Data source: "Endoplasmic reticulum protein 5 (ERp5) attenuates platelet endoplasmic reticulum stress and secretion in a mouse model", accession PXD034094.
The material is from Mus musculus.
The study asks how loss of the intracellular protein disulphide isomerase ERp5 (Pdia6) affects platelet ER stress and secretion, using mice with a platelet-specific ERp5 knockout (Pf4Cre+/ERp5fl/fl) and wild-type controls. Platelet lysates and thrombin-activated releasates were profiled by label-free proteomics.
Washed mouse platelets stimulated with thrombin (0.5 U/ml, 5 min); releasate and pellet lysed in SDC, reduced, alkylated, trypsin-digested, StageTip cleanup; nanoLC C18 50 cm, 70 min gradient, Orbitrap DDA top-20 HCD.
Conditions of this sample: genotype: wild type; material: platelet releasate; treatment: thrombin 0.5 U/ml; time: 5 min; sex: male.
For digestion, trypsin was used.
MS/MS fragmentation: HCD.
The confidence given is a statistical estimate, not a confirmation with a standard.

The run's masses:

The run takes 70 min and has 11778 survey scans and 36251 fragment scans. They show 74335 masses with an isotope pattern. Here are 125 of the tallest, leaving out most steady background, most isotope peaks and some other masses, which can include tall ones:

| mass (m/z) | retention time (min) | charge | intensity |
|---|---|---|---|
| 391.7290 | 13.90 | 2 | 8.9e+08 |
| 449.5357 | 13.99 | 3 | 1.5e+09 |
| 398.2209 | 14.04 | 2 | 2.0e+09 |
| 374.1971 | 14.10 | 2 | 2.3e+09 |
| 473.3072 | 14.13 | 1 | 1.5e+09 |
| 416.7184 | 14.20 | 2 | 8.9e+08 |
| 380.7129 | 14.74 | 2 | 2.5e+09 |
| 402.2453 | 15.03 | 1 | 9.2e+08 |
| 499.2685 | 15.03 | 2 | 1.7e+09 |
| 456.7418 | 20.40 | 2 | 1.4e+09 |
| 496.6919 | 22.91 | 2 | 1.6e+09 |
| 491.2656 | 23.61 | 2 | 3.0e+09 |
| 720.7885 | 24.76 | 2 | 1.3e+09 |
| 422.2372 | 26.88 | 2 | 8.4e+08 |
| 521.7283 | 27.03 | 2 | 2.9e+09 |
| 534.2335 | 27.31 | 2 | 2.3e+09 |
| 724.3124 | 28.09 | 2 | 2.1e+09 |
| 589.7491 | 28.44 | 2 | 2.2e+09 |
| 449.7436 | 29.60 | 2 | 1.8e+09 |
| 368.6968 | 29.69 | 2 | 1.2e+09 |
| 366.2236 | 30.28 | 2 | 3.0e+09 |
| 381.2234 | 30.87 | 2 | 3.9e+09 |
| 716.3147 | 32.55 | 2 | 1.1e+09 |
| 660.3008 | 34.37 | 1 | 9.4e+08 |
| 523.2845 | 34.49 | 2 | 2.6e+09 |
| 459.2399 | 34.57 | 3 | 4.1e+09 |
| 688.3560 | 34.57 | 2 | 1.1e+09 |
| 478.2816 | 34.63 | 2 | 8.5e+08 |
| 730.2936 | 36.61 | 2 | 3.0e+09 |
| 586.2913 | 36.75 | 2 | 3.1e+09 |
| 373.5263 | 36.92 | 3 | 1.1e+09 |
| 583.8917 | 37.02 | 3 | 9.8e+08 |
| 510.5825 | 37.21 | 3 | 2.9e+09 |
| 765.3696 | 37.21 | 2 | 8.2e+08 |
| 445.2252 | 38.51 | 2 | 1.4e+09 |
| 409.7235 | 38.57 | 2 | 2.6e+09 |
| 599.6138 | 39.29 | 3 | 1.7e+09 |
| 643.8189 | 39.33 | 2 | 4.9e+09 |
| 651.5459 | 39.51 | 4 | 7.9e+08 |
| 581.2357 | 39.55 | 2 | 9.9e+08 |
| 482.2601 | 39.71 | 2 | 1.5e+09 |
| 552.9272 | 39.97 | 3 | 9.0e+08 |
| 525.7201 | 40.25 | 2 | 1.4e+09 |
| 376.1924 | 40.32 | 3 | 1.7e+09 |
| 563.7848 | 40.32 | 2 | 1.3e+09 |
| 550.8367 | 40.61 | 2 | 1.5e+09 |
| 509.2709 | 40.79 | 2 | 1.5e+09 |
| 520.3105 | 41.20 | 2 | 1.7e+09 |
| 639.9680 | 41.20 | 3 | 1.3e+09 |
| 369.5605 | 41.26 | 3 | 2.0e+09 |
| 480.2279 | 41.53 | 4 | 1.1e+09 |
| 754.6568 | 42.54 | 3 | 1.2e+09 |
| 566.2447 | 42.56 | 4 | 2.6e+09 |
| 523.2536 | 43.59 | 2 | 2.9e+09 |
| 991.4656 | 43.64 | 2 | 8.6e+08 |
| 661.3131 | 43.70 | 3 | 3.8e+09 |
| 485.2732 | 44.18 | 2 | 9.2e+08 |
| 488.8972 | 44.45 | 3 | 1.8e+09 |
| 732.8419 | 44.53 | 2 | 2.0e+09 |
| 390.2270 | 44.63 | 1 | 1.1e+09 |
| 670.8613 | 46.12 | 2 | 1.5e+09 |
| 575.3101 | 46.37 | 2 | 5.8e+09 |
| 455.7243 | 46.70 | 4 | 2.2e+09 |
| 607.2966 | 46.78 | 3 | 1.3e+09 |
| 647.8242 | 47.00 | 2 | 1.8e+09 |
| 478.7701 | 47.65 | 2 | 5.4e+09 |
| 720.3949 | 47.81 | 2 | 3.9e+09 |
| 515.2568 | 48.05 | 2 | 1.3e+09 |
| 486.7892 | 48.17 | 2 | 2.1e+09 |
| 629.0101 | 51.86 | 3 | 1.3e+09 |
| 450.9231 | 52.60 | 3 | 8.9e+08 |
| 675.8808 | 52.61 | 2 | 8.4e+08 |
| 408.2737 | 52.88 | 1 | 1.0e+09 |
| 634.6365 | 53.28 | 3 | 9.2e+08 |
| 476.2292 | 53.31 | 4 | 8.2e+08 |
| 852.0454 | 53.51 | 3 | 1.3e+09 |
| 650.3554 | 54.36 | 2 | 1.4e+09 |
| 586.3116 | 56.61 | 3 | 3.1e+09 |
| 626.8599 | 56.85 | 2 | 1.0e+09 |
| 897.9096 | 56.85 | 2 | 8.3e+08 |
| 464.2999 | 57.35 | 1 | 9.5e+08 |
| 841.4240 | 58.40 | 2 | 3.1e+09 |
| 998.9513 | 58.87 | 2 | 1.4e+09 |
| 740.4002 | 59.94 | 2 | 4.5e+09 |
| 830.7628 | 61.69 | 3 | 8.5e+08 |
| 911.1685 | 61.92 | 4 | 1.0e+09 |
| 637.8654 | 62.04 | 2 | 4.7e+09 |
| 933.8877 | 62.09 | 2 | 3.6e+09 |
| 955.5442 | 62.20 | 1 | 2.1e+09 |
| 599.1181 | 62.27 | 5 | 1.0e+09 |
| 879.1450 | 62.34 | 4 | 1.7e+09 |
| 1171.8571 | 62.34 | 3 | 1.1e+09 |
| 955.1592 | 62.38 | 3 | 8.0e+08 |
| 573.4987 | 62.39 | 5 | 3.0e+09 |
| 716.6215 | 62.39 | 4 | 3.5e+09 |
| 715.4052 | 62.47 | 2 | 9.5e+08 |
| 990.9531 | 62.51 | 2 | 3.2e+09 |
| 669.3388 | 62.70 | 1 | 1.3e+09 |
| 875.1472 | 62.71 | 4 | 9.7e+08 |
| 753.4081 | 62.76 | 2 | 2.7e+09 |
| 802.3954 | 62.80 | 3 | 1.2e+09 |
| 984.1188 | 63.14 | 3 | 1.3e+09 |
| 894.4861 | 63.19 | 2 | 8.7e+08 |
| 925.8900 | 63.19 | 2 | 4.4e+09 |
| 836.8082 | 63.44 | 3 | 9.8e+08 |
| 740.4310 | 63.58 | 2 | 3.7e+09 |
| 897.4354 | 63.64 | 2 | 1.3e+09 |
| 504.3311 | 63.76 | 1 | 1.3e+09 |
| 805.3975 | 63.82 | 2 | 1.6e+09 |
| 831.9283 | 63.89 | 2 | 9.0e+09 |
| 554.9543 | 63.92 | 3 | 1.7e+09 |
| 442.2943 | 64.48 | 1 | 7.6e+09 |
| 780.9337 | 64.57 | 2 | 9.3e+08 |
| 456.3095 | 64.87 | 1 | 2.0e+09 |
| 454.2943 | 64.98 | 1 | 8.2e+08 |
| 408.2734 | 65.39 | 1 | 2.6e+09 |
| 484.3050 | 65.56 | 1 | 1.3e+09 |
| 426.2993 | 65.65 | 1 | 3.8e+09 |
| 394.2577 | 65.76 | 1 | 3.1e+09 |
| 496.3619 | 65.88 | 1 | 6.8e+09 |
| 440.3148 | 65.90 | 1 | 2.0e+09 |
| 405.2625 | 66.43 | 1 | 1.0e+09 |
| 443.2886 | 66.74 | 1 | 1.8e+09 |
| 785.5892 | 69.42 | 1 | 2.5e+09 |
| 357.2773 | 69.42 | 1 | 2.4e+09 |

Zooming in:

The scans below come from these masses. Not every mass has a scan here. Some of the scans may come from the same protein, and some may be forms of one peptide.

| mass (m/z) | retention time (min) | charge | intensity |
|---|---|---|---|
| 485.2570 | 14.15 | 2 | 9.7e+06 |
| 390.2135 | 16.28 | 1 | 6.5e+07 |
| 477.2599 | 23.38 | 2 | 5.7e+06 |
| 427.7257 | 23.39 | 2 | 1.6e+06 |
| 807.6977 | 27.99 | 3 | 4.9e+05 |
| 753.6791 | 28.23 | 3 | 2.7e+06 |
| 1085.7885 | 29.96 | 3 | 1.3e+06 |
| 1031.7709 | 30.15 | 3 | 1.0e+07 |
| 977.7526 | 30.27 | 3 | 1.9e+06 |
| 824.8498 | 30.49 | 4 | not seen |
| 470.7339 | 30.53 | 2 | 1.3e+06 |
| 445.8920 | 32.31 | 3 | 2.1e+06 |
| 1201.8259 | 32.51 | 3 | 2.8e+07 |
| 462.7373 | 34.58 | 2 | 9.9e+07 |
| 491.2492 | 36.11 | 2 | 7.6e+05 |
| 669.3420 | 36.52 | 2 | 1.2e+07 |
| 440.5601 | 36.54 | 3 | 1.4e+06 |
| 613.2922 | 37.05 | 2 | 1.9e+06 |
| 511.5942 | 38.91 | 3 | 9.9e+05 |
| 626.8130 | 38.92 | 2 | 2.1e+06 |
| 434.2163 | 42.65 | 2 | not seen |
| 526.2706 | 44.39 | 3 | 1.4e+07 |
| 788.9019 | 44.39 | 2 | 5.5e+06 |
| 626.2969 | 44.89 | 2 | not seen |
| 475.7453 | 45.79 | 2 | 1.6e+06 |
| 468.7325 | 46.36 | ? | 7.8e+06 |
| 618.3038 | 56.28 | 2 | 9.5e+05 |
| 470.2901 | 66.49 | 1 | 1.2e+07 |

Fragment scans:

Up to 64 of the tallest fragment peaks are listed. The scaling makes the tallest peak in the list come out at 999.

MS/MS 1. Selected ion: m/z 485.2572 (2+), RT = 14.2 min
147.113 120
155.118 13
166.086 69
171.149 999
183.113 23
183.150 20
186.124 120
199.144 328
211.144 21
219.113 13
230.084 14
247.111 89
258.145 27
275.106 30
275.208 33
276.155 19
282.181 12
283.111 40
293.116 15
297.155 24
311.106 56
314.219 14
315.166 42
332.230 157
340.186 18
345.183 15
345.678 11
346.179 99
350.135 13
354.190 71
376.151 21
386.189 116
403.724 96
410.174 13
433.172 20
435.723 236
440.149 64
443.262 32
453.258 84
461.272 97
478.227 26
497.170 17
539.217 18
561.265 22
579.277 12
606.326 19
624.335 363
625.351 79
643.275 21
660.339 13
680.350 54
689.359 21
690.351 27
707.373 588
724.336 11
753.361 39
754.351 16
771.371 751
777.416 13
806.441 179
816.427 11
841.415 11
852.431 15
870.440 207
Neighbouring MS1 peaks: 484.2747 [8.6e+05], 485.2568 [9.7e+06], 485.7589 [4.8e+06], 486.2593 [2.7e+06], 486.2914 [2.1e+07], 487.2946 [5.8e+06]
First choice: VVM(ox)YEGKK (near certain)
Matched peaks:
147.113: y1
275.208: y2
332.230: y3
461.272: y4
624.335: y5
771.371: y6
386.189: y6(2+)
870.440: y7
435.723: y7(2+)
199.144: b2
346.179: b3
314.219: y3-H2O
443.262: y4-H2O
606.326: y5-H2O
707.373: y6-CH4SO
753.361: y6-H2O
754.351: y6-NH3
354.190: y6-CH4SO(2+)
806.441: y7-CH4SO
852.431: y7-H2O
403.724: y7-CH4SO(2+)
282.181: b3-CH4SO
171.149: a2
453.258: parent-CH4SO(2+)
186.124: int. GK
247.111: int. VM(ox)
283.111: int. M(ox)Y-CO
297.155: int. EGK-H2O
311.106: int. M(ox)Y
315.166: int. EGK
350.135: int. YEG
410.174: int. VM(ox)Y
440.149: int. M(ox)YE
478.227: int. YEGK
497.170: int. M(ox)YEG
539.217: int. VM(ox)YE

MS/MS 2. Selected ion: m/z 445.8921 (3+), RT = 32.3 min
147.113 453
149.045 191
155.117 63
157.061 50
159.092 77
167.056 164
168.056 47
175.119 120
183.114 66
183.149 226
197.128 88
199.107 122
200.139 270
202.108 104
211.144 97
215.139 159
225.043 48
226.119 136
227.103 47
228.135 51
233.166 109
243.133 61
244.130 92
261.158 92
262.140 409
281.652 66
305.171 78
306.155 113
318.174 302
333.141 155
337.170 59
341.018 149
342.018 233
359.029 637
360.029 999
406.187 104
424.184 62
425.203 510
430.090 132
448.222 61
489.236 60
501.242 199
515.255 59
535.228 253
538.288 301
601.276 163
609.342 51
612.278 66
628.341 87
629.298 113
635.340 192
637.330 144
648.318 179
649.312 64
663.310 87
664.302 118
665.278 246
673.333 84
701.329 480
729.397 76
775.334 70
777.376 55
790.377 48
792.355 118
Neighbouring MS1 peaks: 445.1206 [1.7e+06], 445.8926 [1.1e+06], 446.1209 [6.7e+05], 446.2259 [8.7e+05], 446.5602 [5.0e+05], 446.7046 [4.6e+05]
First choice: KIM(ox)AD(-h2o)SGPIYDK (long shot); alternatively KIM(ox)ADS(-h2o)GPIYDK (long shot)
Same sequence; the site is what is uncertain.
Matched peaks under the best match:
147.113: y1
262.140: y2
425.203: y3
538.288: y4
635.340: y5
318.174: y5(2+)
701.329: b7
244.130: y2-H2O
637.330: b7-CH4SO
673.333: a7
489.236: int. PIYD

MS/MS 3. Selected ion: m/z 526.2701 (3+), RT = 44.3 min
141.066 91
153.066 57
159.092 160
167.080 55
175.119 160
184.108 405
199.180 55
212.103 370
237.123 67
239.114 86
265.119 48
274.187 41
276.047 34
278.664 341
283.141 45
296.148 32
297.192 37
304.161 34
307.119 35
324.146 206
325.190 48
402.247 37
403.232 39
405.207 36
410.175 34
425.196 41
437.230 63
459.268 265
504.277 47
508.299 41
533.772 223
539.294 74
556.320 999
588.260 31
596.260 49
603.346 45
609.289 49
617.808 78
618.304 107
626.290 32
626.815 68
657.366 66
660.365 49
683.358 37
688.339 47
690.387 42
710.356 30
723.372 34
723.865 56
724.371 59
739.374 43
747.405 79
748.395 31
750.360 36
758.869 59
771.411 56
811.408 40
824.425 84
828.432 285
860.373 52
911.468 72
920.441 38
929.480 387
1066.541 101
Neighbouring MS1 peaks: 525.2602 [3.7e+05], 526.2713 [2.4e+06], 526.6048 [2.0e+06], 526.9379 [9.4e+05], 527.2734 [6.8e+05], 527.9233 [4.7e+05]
First choice: (+26)-NALWHTGNTPGQVR (very likely)
Matched peaks:
175.119: y1
274.187: y2
402.247: y3
459.268: y4
556.320: y5
278.664: y5(2+)
657.366: y6
771.411: y7
828.432: y8
929.480: y9
1066.541: y10
533.772: y10(2+)
626.815: y11(2+)
683.358: y12(2+)
141.066: b1
212.103: b2
325.190: b3
920.441: b8
539.294: y5-NH3
811.408: y8-NH3
911.468: y9-H2O
617.808: y11-H2O(2+)
618.304: y11-NH3(2+)
710.356: y13-NH3(2+)
184.108: a2
297.192: a3
239.114: int. HT
283.141: int. PGQ
296.148: int. WH-CO
324.146: int. WH
410.175: int. HTGN
425.196: int. WHT
437.230: int. LWH
159.092: W immonium

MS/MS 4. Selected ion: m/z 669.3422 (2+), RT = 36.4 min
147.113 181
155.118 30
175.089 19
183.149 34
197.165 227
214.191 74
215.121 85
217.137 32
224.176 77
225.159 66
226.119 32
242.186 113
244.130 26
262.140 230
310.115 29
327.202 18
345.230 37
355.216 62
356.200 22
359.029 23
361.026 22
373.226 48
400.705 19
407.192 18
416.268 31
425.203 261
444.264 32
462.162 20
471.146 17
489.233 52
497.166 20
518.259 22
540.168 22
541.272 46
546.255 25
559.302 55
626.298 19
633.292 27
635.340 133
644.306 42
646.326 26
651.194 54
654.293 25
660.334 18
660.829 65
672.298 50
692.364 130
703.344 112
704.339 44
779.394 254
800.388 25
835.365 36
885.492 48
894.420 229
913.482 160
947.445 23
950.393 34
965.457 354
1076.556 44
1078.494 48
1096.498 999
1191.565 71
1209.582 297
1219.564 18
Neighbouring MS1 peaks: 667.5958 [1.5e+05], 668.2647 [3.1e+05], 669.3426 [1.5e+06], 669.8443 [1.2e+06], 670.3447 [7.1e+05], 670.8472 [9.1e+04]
First choice: KIMADSGPIYDK (near certain)
Matched peaks:
147.113: y1
262.140: y2
425.203: y3
635.340: y5
692.364: y6
779.394: y7
894.420: y8
965.457: y9
1096.498: y10
1209.582: y11
242.186: b2
373.226: b3
444.264: b4
646.326: b6
703.344: b7
400.705: b8(2+)
913.482: b9
1191.565: b11
244.130: y2-H2O
407.192: y3-H2O
947.445: y9-H2O
1078.494: y10-H2O
224.176: b2-H2O
225.159: b2-NH3
355.216: b3-H2O
356.200: b3-NH3
214.191: a2
345.230: a3
416.268: a4
885.492: a9
660.334: parent-H2O(2+)
660.829: parent-NH3(2+)
489.233: int. PIYD

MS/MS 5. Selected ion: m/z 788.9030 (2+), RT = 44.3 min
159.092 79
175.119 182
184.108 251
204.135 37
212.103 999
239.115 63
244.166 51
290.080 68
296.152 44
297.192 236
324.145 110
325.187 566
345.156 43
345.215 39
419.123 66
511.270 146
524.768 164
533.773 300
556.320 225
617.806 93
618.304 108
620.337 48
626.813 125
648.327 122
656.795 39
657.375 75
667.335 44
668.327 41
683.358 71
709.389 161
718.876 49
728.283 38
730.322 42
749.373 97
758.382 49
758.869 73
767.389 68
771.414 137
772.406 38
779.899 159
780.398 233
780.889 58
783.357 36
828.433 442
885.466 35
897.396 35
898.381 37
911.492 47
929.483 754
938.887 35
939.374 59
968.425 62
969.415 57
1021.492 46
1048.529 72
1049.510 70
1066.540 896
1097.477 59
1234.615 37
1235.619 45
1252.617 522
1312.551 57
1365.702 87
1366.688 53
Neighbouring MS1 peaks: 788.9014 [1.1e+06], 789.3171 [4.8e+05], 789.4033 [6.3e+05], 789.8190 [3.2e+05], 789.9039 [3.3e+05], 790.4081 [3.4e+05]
The same neutral mass as scan 3, in a different charge state and at about the same time. Recurring here: that scan's y6, y7, y8, y9, y10, y10(2+), y11(2+) and y12(2+).
First choice: (+26)-NALWHTGNTPGQVR (very likely)
Matched peaks:
175.119: y1
556.320: y5
657.375: y6
771.414: y7
828.433: y8
929.483: y9
1066.540: y10
533.773: y10(2+)
1252.617: y11
626.813: y11(2+)
1365.702: y12
683.358: y12(2+)
718.876: y13(2+)
212.103: b2
325.187: b3
511.270: b4
648.327: b5
749.373: b6
1021.492: b9
1048.529: y10-H2O
1049.510: y10-NH3
524.768: y10-H2O(2+)
1234.615: y11-H2O
617.806: y11-H2O(2+)
618.304: y11-NH3(2+)
184.108: a2
297.192: a3
779.899: parent-H2O(2+)
239.115: int. HT
296.152: int. WH-CO
324.145: int. WH
159.092: W immonium
780.398: parent-H2O(2+) M+1
1235.619: y11-H2O M+1

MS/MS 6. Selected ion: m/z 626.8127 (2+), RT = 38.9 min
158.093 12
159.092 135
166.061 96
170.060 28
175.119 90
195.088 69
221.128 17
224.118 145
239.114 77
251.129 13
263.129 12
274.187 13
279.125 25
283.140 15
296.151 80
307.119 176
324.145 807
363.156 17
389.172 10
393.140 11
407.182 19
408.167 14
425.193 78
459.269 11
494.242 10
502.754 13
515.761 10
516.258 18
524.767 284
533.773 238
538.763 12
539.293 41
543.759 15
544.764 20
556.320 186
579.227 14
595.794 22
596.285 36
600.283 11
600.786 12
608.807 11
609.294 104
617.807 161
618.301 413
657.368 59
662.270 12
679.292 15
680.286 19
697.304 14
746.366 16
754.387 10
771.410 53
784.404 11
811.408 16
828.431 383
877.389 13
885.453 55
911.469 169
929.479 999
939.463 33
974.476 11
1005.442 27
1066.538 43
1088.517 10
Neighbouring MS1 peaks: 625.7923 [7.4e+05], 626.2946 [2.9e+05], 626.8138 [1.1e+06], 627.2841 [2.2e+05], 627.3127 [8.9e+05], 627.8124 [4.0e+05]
Relative to scan 3, the neutral mass is about 324.18 Da lighter. Shared peaks include that scan's y4, y5, y6, y7, y8, y9, y10 and y10(2+).
First choice: WHTGNTPGQVR (near certain)
Matched peaks:
175.119: y1
274.187: y2
459.269: y4
556.320: y5
657.368: y6
771.410: y7
828.431: y8
929.479: y9
1066.538: y10
533.773: y10(2+)
324.145: b2
425.193: b3
697.304: b6
158.093: y1-NH3
539.293: y5-NH3
754.387: y7-NH3
811.408: y8-NH3
911.469: y9-H2O
524.767: y10-H2O(2+)
407.182: b3-H2O
579.227: b5-NH3
679.292: b6-H2O
389.172: b7-NH3(2+)
296.151: a2
617.807: parent-H2O(2+)
618.301: parent-NH3(2+)
239.114: int. HT
283.140: int. PGQ
159.092: W immonium

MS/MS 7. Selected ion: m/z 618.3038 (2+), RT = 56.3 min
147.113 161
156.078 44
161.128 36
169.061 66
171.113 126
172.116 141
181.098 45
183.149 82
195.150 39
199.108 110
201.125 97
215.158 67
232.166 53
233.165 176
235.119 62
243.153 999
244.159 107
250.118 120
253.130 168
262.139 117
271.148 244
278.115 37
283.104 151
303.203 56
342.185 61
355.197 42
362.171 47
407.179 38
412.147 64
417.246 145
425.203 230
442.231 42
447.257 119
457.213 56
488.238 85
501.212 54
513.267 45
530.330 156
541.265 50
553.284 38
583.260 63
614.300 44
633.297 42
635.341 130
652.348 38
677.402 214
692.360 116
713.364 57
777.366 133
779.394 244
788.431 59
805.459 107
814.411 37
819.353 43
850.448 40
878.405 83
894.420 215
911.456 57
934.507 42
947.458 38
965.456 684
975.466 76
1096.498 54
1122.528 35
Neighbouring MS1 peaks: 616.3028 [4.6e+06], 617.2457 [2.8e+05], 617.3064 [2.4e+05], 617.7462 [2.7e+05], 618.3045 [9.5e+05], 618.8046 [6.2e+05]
Relative to scan 4, this peptide measures about 102.08 Da lighter. Shared peaks include scan 4's y2, y3, y5, y6, y7, y8, y9 and y10. Shifted by that mass: scan 4's b3 to 271.148 (b2 here), b4 to 342.185 (b3 here).
First choice: (+26)-IMADSGPIYDK (likely)
Matched peaks:
147.113: y1
262.139: y2
425.203: y3
635.341: y5
692.360: y6
779.394: y7
894.420: y8
965.456: y9
1096.498: y10
271.148: b2
342.185: b3
457.213: b4
583.260: b6-H2O
243.153: a2
355.197: int. SGPI

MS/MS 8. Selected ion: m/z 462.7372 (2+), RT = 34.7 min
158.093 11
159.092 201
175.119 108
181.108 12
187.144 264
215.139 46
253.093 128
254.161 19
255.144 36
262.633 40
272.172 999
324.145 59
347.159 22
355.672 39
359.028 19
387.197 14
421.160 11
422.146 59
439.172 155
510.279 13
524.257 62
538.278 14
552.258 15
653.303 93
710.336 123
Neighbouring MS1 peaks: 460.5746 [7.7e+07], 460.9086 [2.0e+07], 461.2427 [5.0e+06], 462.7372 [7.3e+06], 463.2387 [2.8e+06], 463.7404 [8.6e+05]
First choice: TLWHDPR (near certain)
Matched peaks:
175.119: y1
272.172: y2
387.197: y3
524.257: y4
262.633: y4(2+)
710.336: y5
355.672: y5(2+)
215.139: b2
538.278: b4
653.303: b5
158.093: y1-NH3
254.161: y2-H2O
255.144: y2-NH3
347.159: y5-NH3(2+)
187.144: a2
510.279: a4
253.093: int. HD
324.145: int. WH
439.172: int. WHD
552.258: int. LWHD
159.092: W immonium

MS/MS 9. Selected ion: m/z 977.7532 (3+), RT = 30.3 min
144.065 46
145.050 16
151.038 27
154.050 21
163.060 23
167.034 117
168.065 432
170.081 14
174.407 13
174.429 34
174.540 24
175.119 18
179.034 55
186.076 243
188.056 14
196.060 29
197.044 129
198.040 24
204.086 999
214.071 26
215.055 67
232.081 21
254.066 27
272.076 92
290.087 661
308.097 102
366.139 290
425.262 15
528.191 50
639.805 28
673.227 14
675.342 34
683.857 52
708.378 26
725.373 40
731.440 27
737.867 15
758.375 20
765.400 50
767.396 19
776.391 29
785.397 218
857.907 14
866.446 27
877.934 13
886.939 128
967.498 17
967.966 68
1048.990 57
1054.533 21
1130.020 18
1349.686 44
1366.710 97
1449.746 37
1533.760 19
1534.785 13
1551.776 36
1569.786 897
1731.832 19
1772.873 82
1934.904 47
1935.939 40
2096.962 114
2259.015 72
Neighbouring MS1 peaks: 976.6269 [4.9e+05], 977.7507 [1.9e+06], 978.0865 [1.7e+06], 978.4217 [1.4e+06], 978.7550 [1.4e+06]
First choice: VVN(HexNAc3Hex4NeuGc1)STTGPGEHLR (very likely)
Matched peaks:
175.119: y1
425.262: y3
708.378: y6
765.400: y7
866.446: y8
967.498: y9
1054.533: y10
144.065: ox HexNAc fragment
168.065: ox HexNAc-2H2O
186.076: ox HexNAc-H2O
204.086: ox HexNAc
290.087: ox NeuGc-H2O
308.097: ox NeuGc
366.139: ox HexHexNAc
528.191: ox Hex2HexNAc
683.857: Y0(2+)
785.397: Y1(2+)
886.939: Y2(2+)
967.966: Y3(2+)
1048.990: Y4(2+)
1130.020: Y5(2+)
1366.710: Y0
1569.786: Y1
1772.873: Y2
1934.904: Y3
2096.962: Y4
2259.015: Y5

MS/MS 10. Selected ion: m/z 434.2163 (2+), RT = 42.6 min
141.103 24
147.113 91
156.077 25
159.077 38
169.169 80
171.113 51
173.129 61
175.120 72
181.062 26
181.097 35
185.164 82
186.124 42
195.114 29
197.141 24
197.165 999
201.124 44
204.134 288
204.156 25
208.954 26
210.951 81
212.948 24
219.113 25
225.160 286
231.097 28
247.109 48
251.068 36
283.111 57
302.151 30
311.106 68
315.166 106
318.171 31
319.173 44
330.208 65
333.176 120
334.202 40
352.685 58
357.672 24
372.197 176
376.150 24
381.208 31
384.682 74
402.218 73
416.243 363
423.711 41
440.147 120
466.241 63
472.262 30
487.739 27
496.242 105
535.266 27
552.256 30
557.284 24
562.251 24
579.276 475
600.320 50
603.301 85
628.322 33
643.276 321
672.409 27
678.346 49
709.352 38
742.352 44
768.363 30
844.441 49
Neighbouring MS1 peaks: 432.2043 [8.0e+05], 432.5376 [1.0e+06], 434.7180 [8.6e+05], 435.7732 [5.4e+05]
First choice: (+26)-VVM(ox)YEGK (very likely)
Matched peaks:
147.113: y1
204.134: y2
333.176: y3
496.242: y4
643.276: y5
742.352: y6
225.160: b2
372.197: b3
535.266: b4
186.124: y2-H2O
315.166: y3-H2O
579.276: y5-CH4SO
678.346: y6-CH4SO
197.165: a2
402.218: parent-CH4SO(2+)
283.111: int. M(ox)Y-CO
311.106: int. M(ox)Y
440.147: int. M(ox)YE

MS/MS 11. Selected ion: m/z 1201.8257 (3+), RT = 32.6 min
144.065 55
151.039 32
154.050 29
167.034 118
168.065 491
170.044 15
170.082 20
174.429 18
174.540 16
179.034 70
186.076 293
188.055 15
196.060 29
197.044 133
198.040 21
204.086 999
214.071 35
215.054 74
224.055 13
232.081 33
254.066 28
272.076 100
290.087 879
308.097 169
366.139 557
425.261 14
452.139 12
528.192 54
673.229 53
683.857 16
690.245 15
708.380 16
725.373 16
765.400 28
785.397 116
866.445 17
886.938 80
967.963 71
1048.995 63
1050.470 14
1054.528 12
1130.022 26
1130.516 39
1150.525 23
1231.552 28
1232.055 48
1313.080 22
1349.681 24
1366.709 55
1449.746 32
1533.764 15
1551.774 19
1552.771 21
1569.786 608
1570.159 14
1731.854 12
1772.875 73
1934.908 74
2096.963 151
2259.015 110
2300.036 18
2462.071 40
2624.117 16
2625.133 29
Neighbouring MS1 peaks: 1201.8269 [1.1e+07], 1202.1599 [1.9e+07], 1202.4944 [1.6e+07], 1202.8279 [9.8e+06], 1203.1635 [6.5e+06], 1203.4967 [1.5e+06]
First choice: VVN(HexNAc4Hex5NeuGc2)STTGPGEHLR (very likely)
Matched peaks:
425.261: y3
708.380: y6
765.400: y7
866.445: y8
1054.528: y10
144.065: ox HexNAc fragment
168.065: ox HexNAc-2H2O
186.076: ox HexNAc-H2O
204.086: ox HexNAc
290.087: ox NeuGc-H2O
308.097: ox NeuGc
366.139: ox HexHexNAc
528.192: ox Hex2HexNAc
683.857: Y0(2+)
785.397: Y1(2+)
886.938: Y2(2+)
967.963: Y3(2+)
1048.995: Y4(2+)
1130.022: Y5(2+)
1366.709: Y0
1569.786: Y1
1772.875: Y2
1934.908: Y3
2096.963: Y4
2259.015: Y5
1130.516: Y5(2+) M+1

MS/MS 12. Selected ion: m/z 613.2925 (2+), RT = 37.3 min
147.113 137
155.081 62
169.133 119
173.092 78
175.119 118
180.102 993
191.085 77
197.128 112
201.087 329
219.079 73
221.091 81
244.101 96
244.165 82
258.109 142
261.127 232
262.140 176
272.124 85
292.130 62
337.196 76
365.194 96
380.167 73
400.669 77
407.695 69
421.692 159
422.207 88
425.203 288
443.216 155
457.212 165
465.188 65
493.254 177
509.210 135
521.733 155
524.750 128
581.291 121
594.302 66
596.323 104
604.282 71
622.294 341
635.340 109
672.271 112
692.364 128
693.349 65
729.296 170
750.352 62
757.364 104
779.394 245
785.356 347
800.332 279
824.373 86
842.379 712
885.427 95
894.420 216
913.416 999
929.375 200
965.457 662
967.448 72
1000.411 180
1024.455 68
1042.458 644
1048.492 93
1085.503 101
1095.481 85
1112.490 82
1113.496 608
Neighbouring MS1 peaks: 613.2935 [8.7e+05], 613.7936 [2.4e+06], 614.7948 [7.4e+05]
Relative to scan 4, the neutral mass is about 112.10 Da lighter. Recurring here: scan 4's y1, y2, y3, y5, y6, y7, y8 and y9. Moved by the same mass: that scan's b3 to 261.127 (b2 here).
First choice: IM(ox)ADSGPIYDK (near certain)
Matched peaks:
147.113: y1
262.140: y2
425.203: y3
635.340: y5
692.364: y6
779.394: y7
894.420: y8
965.457: y9
1112.490: y10
261.127: b2
1048.492: y10-CH4SO
197.128: b2-CH4SO
581.291: parent-CH4SO(2+)
604.282: parent-H2O(2+)

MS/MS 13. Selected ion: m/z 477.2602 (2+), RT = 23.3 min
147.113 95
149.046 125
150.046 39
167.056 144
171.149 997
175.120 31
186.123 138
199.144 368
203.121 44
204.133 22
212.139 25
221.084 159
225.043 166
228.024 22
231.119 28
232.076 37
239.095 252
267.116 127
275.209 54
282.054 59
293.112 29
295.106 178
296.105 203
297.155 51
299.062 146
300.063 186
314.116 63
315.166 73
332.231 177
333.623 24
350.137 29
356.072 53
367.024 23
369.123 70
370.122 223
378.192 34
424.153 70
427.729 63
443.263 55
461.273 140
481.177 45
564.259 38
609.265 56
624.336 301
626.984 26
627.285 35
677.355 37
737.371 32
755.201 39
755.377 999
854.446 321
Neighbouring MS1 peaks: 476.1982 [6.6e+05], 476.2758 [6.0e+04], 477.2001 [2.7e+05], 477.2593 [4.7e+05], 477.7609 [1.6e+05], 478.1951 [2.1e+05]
Against scan 1, the neutral mass is about 15.99 Da lighter. The peaks in common include that scan's b2, y1, y2, y3, y4 and y5. Shifted by that mass, divided by the ion's charge: scan 1's y6 to 755.377, y6(2+) to 378.192, y7 to 854.446, y7(2+) to 427.729.
First choice: VVMYEGKK (near certain)
Matched peaks:
147.113: y1
275.209: y2
332.231: y3
461.273: y4
624.336: y5
755.377: y6
378.192: y6(2+)
854.446: y7
427.729: y7(2+)
199.144: b2
443.263: y4-H2O
737.371: y6-H2O
171.149: a2
186.123: int. GK
203.121: int. VM-CO
231.119: int. VM
293.112: int. YE
297.155: int. EGK-H2O
315.166: int. EGK
350.137: int. YEG
424.153: int. MYE
481.177: int. MYEG

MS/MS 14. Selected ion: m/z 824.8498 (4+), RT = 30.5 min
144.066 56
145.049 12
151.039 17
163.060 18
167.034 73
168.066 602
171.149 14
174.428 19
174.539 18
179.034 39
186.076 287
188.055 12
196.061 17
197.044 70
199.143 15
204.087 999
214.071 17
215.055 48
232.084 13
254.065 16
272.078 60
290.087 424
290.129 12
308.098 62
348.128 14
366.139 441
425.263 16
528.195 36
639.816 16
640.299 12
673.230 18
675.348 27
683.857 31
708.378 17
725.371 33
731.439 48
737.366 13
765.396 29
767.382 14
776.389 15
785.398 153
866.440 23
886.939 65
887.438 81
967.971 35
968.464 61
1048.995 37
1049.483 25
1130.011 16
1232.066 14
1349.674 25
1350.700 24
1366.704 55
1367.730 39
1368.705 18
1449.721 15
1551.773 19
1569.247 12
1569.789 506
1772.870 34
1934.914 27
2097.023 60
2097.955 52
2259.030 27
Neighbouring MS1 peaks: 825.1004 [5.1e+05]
First choice: VVN(HexNAc4Hex5NeuGc1)STTGPGEHLR (very likely)
Matched peaks:
425.263: y3
708.378: y6
765.396: y7
866.440: y8
199.143: b2
171.149: a2
144.066: ox HexNAc fragment
168.066: ox HexNAc-2H2O
186.076: ox HexNAc-H2O
204.087: ox HexNAc
290.087: ox NeuGc-H2O
308.098: ox NeuGc
366.139: ox HexHexNAc
528.195: ox Hex2HexNAc
683.857: Y0(2+)
785.398: Y1(2+)
886.939: Y2(2+)
967.971: Y3(2+)
1048.995: Y4(2+)
1130.011: Y5(2+)
1366.704: Y0
1569.789: Y1
1772.870: Y2
1934.914: Y3
2259.030: Y5
887.438: Y2(2+) M+1
968.464: Y3(2+) M+1

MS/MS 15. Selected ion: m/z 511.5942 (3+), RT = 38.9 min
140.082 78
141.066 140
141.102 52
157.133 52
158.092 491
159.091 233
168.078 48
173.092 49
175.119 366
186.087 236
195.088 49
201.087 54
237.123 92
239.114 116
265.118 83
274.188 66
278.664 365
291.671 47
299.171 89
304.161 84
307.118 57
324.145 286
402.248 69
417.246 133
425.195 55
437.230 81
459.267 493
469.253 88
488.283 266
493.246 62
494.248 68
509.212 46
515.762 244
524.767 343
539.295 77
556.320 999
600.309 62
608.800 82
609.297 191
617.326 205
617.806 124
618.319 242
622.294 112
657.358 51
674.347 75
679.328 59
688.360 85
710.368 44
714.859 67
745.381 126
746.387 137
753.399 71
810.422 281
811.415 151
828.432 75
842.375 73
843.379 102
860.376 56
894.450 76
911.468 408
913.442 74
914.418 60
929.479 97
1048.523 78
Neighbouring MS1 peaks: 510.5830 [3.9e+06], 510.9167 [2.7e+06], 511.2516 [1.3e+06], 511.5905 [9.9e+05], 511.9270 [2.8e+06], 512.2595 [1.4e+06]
First choice: none found

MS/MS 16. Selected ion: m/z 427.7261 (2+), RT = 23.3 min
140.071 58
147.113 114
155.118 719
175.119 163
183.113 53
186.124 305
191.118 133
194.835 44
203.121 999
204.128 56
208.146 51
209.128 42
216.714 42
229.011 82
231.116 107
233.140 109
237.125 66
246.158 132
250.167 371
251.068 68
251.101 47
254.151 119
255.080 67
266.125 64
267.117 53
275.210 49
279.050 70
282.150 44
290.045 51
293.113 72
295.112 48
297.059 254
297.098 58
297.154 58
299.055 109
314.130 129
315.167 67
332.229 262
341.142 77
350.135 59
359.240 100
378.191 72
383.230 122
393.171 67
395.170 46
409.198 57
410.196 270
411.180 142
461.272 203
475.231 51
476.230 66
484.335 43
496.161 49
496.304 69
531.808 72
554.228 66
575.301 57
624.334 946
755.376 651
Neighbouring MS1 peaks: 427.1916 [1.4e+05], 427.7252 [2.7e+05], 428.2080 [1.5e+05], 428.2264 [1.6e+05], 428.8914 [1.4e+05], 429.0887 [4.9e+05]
Compared with scan 13, this peptide measures about 99.07 Da lighter. The two peak together, so the shorter may have broken off the longer in the ion source. Recurring here: scan 13's y1, y2, y3, y4, y5, y6 and y6(2+).
First choice: VMYEGKK (near certain)
Matched peaks:
147.113: y1
275.210: y2
332.229: y3
461.272: y4
624.334: y5
755.376: y6
378.191: y6(2+)
231.116: b2
203.121: a2
297.154: int. EGK-H2O
315.167: int. EGK
350.135: int. YEG

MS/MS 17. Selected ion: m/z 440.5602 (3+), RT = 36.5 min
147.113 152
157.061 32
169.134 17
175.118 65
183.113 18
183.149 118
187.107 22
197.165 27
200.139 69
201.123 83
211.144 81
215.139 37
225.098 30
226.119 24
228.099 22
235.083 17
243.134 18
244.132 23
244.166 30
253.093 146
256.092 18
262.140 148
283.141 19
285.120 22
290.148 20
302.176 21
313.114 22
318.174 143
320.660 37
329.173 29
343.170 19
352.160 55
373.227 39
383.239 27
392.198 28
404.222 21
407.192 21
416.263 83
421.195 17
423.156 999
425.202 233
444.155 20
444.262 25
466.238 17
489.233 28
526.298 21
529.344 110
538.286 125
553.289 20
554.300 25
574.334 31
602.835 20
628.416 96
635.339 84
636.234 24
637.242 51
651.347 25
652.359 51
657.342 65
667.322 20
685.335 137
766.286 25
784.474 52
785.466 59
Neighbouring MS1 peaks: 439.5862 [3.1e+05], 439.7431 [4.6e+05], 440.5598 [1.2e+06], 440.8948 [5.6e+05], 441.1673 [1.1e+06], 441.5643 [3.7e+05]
Compared with scan 4, this peptide measures about 18.01 Da lighter. The peaks in common include that scan's b3, b4, y1, y2, y3 and y5. Moved by the same mass: scan 4's b7 to 685.335.
First choice: KIMAD(-h2o)SGPIYDK (toss-up); alternatively KIMADS(-h2o)GPIYDK (long shot)
Same sequence; the site is what is uncertain.
Matched peaks under the best match:
147.113: y1
262.140: y2
425.202: y3
538.286: y4
635.339: y5
318.174: y5(2+)
373.227: b3
444.262: b4
685.335: b7
343.170: b7(2+)
244.132: y2-H2O
407.192: y3-H2O
667.322: b7-H2O
657.342: a7
256.092: int. AD(-h2o)S
313.114: int. AD(-h2o)SG
489.233: int. PIYD

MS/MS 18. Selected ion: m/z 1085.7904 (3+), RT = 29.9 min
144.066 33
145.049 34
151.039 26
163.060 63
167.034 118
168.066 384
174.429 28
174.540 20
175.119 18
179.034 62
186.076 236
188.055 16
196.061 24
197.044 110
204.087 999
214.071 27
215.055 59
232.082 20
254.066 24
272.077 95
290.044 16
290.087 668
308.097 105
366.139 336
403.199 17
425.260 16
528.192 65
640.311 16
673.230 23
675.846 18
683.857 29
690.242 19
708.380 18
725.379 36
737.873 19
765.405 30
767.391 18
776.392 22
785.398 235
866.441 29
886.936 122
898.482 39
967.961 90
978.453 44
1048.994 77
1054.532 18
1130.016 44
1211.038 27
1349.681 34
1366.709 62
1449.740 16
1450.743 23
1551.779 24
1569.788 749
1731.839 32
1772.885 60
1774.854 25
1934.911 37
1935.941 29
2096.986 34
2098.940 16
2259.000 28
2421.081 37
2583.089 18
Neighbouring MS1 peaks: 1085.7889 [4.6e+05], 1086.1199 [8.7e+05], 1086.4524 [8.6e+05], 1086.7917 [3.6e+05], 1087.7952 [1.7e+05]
First choice: VVN(HexNAc3Hex6NeuGc1)STTGPGEHLR (very likely)
Matched peaks:
175.119: y1
425.260: y3
708.380: y6
765.405: y7
866.441: y8
1054.532: y10
144.066: ox HexNAc fragment
168.066: ox HexNAc-2H2O
186.076: ox HexNAc-H2O
204.087: ox HexNAc
290.087: ox NeuGc-H2O
308.097: ox NeuGc
366.139: ox HexHexNAc
528.192: ox Hex2HexNAc
683.857: Y0(2+)
785.398: Y1(2+)
886.936: Y2(2+)
967.961: Y3(2+)
1048.994: Y4(2+)
1130.016: Y5(2+)
1366.709: Y0
1569.788: Y1
1772.885: Y2
1934.911: Y3
2096.986: Y4
2259.000: Y5

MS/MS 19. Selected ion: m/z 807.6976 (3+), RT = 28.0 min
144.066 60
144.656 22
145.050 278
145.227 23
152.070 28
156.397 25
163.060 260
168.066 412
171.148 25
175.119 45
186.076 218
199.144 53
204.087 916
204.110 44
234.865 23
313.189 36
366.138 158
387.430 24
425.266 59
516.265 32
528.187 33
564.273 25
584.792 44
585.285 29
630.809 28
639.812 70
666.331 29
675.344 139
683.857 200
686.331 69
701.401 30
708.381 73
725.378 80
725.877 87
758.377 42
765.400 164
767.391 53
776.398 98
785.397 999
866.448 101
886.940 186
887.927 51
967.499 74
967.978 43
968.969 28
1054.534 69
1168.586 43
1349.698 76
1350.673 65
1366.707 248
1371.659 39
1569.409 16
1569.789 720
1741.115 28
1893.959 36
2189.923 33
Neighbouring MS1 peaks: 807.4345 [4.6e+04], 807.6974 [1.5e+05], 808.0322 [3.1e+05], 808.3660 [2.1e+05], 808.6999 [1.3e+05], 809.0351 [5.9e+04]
First choice: VVN(HexNAc2Hex4)STTGPGEHLR (very likely)
Matched peaks:
175.119: y1
425.266: y3
708.381: y6
765.400: y7
866.448: y8
967.499: y9
1054.534: y10
1168.586: y11
584.792: y11(2+)
199.144: b2
313.189: b3
585.285: b6-NH3
171.148: a2
144.066: ox HexNAc fragment
168.066: ox HexNAc-2H2O
186.076: ox HexNAc-H2O
204.087: ox HexNAc
366.138: ox HexHexNAc
528.187: ox Hex2HexNAc
683.857: Y0(2+)
785.397: Y1(2+)
886.940: Y2(2+)
967.978: Y3(2+)
1366.707: Y0
1569.789: Y1

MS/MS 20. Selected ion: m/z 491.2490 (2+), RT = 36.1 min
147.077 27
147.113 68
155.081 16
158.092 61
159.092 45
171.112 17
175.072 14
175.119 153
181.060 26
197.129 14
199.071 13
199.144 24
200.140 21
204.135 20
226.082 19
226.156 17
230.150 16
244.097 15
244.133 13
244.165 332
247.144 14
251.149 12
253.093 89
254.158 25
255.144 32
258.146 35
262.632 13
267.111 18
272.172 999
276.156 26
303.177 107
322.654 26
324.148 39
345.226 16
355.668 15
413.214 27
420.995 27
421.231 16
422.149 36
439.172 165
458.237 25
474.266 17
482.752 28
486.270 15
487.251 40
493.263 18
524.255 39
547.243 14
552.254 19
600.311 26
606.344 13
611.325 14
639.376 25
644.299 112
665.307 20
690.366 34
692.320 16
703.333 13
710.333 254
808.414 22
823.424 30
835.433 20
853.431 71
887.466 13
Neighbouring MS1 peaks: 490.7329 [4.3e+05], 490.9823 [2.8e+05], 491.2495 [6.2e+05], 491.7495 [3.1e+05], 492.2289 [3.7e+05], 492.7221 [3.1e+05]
Relative to scan 8, this peptide measures about 57.02 Da heavier. Shared peaks include scan 8's y1, y2, y4 and y4(2+). Moved by the same mass: scan 8's b5 to 710.333.
First choice: (cam)-TLWHDPR (likely)
Matched peaks:
175.119: y1
272.172: y2
524.255: y4
262.632: y4(2+)
823.424: y6
458.237: b3
710.333: b5
355.668: b5(2+)
158.092: y1-NH3
255.144: y2-NH3
692.320: b5-H2O
244.165: a2
253.093: int. HD
439.172: int. WHD
552.254: int. LWHD
159.092: W immonium

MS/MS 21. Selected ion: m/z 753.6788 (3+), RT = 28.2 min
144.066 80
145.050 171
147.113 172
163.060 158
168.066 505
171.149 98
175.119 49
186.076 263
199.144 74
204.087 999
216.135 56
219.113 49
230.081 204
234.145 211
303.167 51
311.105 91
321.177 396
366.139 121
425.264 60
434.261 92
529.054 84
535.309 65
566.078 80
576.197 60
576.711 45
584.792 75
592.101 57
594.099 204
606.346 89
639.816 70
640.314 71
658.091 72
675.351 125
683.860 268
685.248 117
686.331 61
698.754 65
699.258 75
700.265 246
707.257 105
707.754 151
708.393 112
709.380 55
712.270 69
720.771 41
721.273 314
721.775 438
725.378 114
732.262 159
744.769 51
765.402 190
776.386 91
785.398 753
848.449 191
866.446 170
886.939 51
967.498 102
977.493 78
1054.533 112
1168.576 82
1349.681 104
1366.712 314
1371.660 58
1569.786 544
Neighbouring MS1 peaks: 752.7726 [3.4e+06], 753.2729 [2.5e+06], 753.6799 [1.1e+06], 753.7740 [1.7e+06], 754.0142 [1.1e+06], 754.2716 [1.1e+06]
First choice: VVN(HexNAc2Hex3)STTGPGEHLR (very likely)
Matched peaks:
175.119: y1
425.264: y3
765.402: y7
866.446: y8
967.498: y9
1054.533: y10
1168.576: y11
584.792: y11(2+)
199.144: b2
848.449: y8-H2O
171.149: a2
144.066: ox HexNAc fragment
168.066: ox HexNAc-2H2O
186.076: ox HexNAc-H2O
204.087: ox HexNAc
366.139: ox HexHexNAc
683.860: Y0(2+)
785.398: Y1(2+)
886.939: Y2(2+)
1366.712: Y0
1569.786: Y1

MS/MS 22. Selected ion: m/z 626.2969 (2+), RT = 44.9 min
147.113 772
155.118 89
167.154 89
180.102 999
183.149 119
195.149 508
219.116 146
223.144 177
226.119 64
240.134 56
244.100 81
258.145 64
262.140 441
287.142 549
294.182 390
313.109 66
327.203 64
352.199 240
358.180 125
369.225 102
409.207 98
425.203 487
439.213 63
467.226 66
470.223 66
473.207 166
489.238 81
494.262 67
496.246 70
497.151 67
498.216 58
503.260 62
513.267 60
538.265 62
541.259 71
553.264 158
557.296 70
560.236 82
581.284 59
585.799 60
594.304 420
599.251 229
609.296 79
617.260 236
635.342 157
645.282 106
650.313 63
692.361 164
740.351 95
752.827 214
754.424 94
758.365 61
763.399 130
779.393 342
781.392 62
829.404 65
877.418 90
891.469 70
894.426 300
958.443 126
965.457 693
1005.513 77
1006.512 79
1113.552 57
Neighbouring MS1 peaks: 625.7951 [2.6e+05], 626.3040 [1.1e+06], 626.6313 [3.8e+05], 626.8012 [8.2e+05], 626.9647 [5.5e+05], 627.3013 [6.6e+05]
Against scan 12, the neutral mass is about 26.01 Da heavier. Shared peaks include that scan's y1, y2, y3, y5, y6, y7, y8 and y9. Moved by the same mass: that scan's b2 to 287.142.
First choice: (+26)-IM(ox)ADSGPIYDK (very likely)
Matched peaks:
147.113: y1
262.140: y2
425.203: y3
635.342: y5
692.361: y6
779.393: y7
894.426: y8
965.457: y9
287.142: b2
358.180: b3
473.207: b4
560.236: b5
617.260: b6
223.144: b2-CH4SO
294.182: b3-CH4SO
409.207: b4-CH4SO
553.264: b6-CH4SO
599.251: b6-H2O
650.313: b7-CH4SO
763.399: b8-CH4SO
594.304: parent-CH4SO(2+)
489.238: int. PIYD

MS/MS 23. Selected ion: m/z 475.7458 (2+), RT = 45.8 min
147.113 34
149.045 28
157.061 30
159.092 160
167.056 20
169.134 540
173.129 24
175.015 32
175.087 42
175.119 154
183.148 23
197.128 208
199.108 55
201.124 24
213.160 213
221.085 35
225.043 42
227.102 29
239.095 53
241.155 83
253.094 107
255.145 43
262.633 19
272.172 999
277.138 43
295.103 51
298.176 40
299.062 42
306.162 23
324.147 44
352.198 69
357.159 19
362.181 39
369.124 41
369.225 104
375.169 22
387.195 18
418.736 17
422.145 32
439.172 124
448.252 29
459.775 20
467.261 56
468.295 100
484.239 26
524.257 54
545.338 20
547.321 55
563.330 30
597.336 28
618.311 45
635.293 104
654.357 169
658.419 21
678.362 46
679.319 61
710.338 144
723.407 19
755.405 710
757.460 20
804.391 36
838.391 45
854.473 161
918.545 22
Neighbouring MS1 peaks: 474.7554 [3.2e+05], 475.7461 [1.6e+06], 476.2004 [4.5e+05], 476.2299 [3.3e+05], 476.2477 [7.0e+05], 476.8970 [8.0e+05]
Compared with scan 8, the neutral mass is about 26.02 Da heavier. The peaks in common include scan 8's y1, y2, y3, y4, y4(2+) and y5. Shifted by that mass: scan 8's b2 to 241.155, b5 to 679.319.
First choice: (+26)-TLWHDPR (very likely)
Matched peaks:
175.119: y1
272.172: y2
387.195: y3
524.257: y4
262.633: y4(2+)
710.338: y5
241.155: b2
679.319: b5
255.145: y2-NH3
213.160: a2
439.172: int. WHD
159.092: W immonium

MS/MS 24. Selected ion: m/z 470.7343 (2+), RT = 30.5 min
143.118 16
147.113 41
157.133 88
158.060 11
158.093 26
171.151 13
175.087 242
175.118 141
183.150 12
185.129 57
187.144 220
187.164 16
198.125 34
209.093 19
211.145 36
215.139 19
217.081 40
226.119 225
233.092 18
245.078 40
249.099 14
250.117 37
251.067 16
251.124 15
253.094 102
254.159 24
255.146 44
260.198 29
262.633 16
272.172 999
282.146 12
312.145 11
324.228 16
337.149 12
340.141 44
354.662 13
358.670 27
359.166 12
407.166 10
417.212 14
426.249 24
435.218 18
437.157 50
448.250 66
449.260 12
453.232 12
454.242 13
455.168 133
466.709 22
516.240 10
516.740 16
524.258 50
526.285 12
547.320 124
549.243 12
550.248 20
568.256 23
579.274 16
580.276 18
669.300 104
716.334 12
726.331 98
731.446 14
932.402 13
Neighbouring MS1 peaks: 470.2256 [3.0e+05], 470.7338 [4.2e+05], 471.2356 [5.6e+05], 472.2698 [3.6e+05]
Against scan 8, the neutral mass is about 15.99 Da heavier. Shared peaks include that scan's b2, y1, y2, y4 and y4(2+). Moved by the same mass: that scan's b5 to 669.300, y5 to 726.331.
First choice: TLW(ox)HDPR (very likely)
Matched peaks:
175.118: y1
272.172: y2
524.258: y4
262.633: y4(2+)
726.331: y5
215.139: b2
417.212: b3
669.300: b5
158.093: y1-NH3
254.159: y2-H2O
255.146: y2-NH3
354.662: y5-H2O(2+)
187.144: a2
253.094: int. HD
312.145: int. W(ox)H-CO
340.141: int. W(ox)H
455.168: int. W(ox)HD
568.256: int. LW(ox)HD

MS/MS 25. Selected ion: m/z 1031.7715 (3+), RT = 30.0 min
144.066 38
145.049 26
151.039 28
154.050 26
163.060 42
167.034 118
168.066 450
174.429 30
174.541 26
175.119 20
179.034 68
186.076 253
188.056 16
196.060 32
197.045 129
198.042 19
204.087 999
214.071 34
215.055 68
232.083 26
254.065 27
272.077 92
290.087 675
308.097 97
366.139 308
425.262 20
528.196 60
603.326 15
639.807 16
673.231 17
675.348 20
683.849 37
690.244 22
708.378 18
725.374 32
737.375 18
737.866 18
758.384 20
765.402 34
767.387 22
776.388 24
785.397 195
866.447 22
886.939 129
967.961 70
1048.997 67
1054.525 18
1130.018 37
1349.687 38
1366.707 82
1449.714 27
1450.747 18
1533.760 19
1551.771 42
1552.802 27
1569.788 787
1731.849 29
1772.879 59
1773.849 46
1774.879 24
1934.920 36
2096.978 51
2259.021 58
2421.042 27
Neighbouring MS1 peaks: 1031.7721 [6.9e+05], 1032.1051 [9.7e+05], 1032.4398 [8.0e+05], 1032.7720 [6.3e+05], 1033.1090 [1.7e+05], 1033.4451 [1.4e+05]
First choice: VVN(HexNAc3Hex5NeuGc1)STTGPGEHLR (very likely)
Matched peaks:
175.119: y1
425.262: y3
708.378: y6
765.402: y7
866.447: y8
1054.525: y10
144.066: ox HexNAc fragment
168.066: ox HexNAc-2H2O
186.076: ox HexNAc-H2O
204.087: ox HexNAc
290.087: ox NeuGc-H2O
308.097: ox NeuGc
366.139: ox HexHexNAc
528.196: ox Hex2HexNAc
785.397: Y1(2+)
886.939: Y2(2+)
967.961: Y3(2+)
1048.997: Y4(2+)
1130.018: Y5(2+)
1366.707: Y0
1569.788: Y1
1772.879: Y2
1934.920: Y3
2096.978: Y4
2259.021: Y5

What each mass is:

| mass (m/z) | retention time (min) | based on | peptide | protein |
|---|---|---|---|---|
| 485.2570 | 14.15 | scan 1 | VVM(ox)YEGKK | Thbs1 |
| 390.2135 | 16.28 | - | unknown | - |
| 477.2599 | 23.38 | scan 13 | VVMYEGKK | Thbs1 |
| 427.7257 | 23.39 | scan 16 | VMYEGKK | Thbs1 |
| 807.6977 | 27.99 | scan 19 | VVN(HexNAc2Hex4)STTGPGEHLR | Thbs1 |
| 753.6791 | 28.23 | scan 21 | VVN(HexNAc2Hex3)STTGPGEHLR | Thbs1 |
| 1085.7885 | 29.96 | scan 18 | VVN(HexNAc3Hex6NeuGc1)STTGPGEHLR | Thbs1 |
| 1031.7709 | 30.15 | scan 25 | VVN(HexNAc3Hex5NeuGc1)STTGPGEHLR | Thbs1 |
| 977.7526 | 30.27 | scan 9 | VVN(HexNAc3Hex4NeuGc1)STTGPGEHLR | Thbs1 |
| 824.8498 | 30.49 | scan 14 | VVN(HexNAc4Hex5NeuGc1)STTGPGEHLR | Thbs1 |
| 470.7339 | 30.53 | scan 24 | TLW(ox)HDPR | Thbs1 |
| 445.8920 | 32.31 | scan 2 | KIM(ox)AD(-h2o)SGPIYDK (only a guess) | Thbs1, if the peptide is right |
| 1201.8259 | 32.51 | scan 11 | VVN(HexNAc4Hex5NeuGc2)STTGPGEHLR | Thbs1 |
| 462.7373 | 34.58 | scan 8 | TLWHDPR | Thbs1 |
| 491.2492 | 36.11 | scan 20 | (cam)-TLWHDPR (uncertain) | Thbs1, if the peptide is right |
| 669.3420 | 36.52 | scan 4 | KIMADSGPIYDK | Thbs1 |
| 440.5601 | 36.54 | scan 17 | KIMAD(-h2o)SGPIYDK (site uncertain) | Thbs1 |
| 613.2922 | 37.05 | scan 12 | IM(ox)ADSGPIYDK | Thbs1 |
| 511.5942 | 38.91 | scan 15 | unknown | - |
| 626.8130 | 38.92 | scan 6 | WHTGNTPGQVR | Thbs1 |
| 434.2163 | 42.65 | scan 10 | (+26)-VVM(ox)YEGK | Thbs1 |
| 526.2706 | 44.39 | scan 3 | (+26)-NALWHTGNTPGQVR | Thbs1 |
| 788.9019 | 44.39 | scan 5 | (+26)-NALWHTGNTPGQVR | Thbs1 |
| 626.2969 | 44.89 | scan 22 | (+26)-IM(ox)ADSGPIYDK | Thbs1 |
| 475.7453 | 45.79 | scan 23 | (+26)-TLWHDPR | Thbs1 |
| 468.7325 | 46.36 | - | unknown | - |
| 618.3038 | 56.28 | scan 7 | (+26)-IMADSGPIYDK (uncertain) | Thbs1, if the peptide is right |
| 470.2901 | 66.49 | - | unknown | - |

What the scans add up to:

- Scans 1, 3, 4, 5, 6, 8, 9, 10, 11, 12, 13, 14, 16, 17, 18, 19, 21, 22, 23, 24 and 25: 9 peptides of Thrombospondin-1 (Thbs1, P35441). These scans cover residues 1065-1098 and 1123-1141 of its 1170 residues. Scans 2, 7 and 20 may belong here too.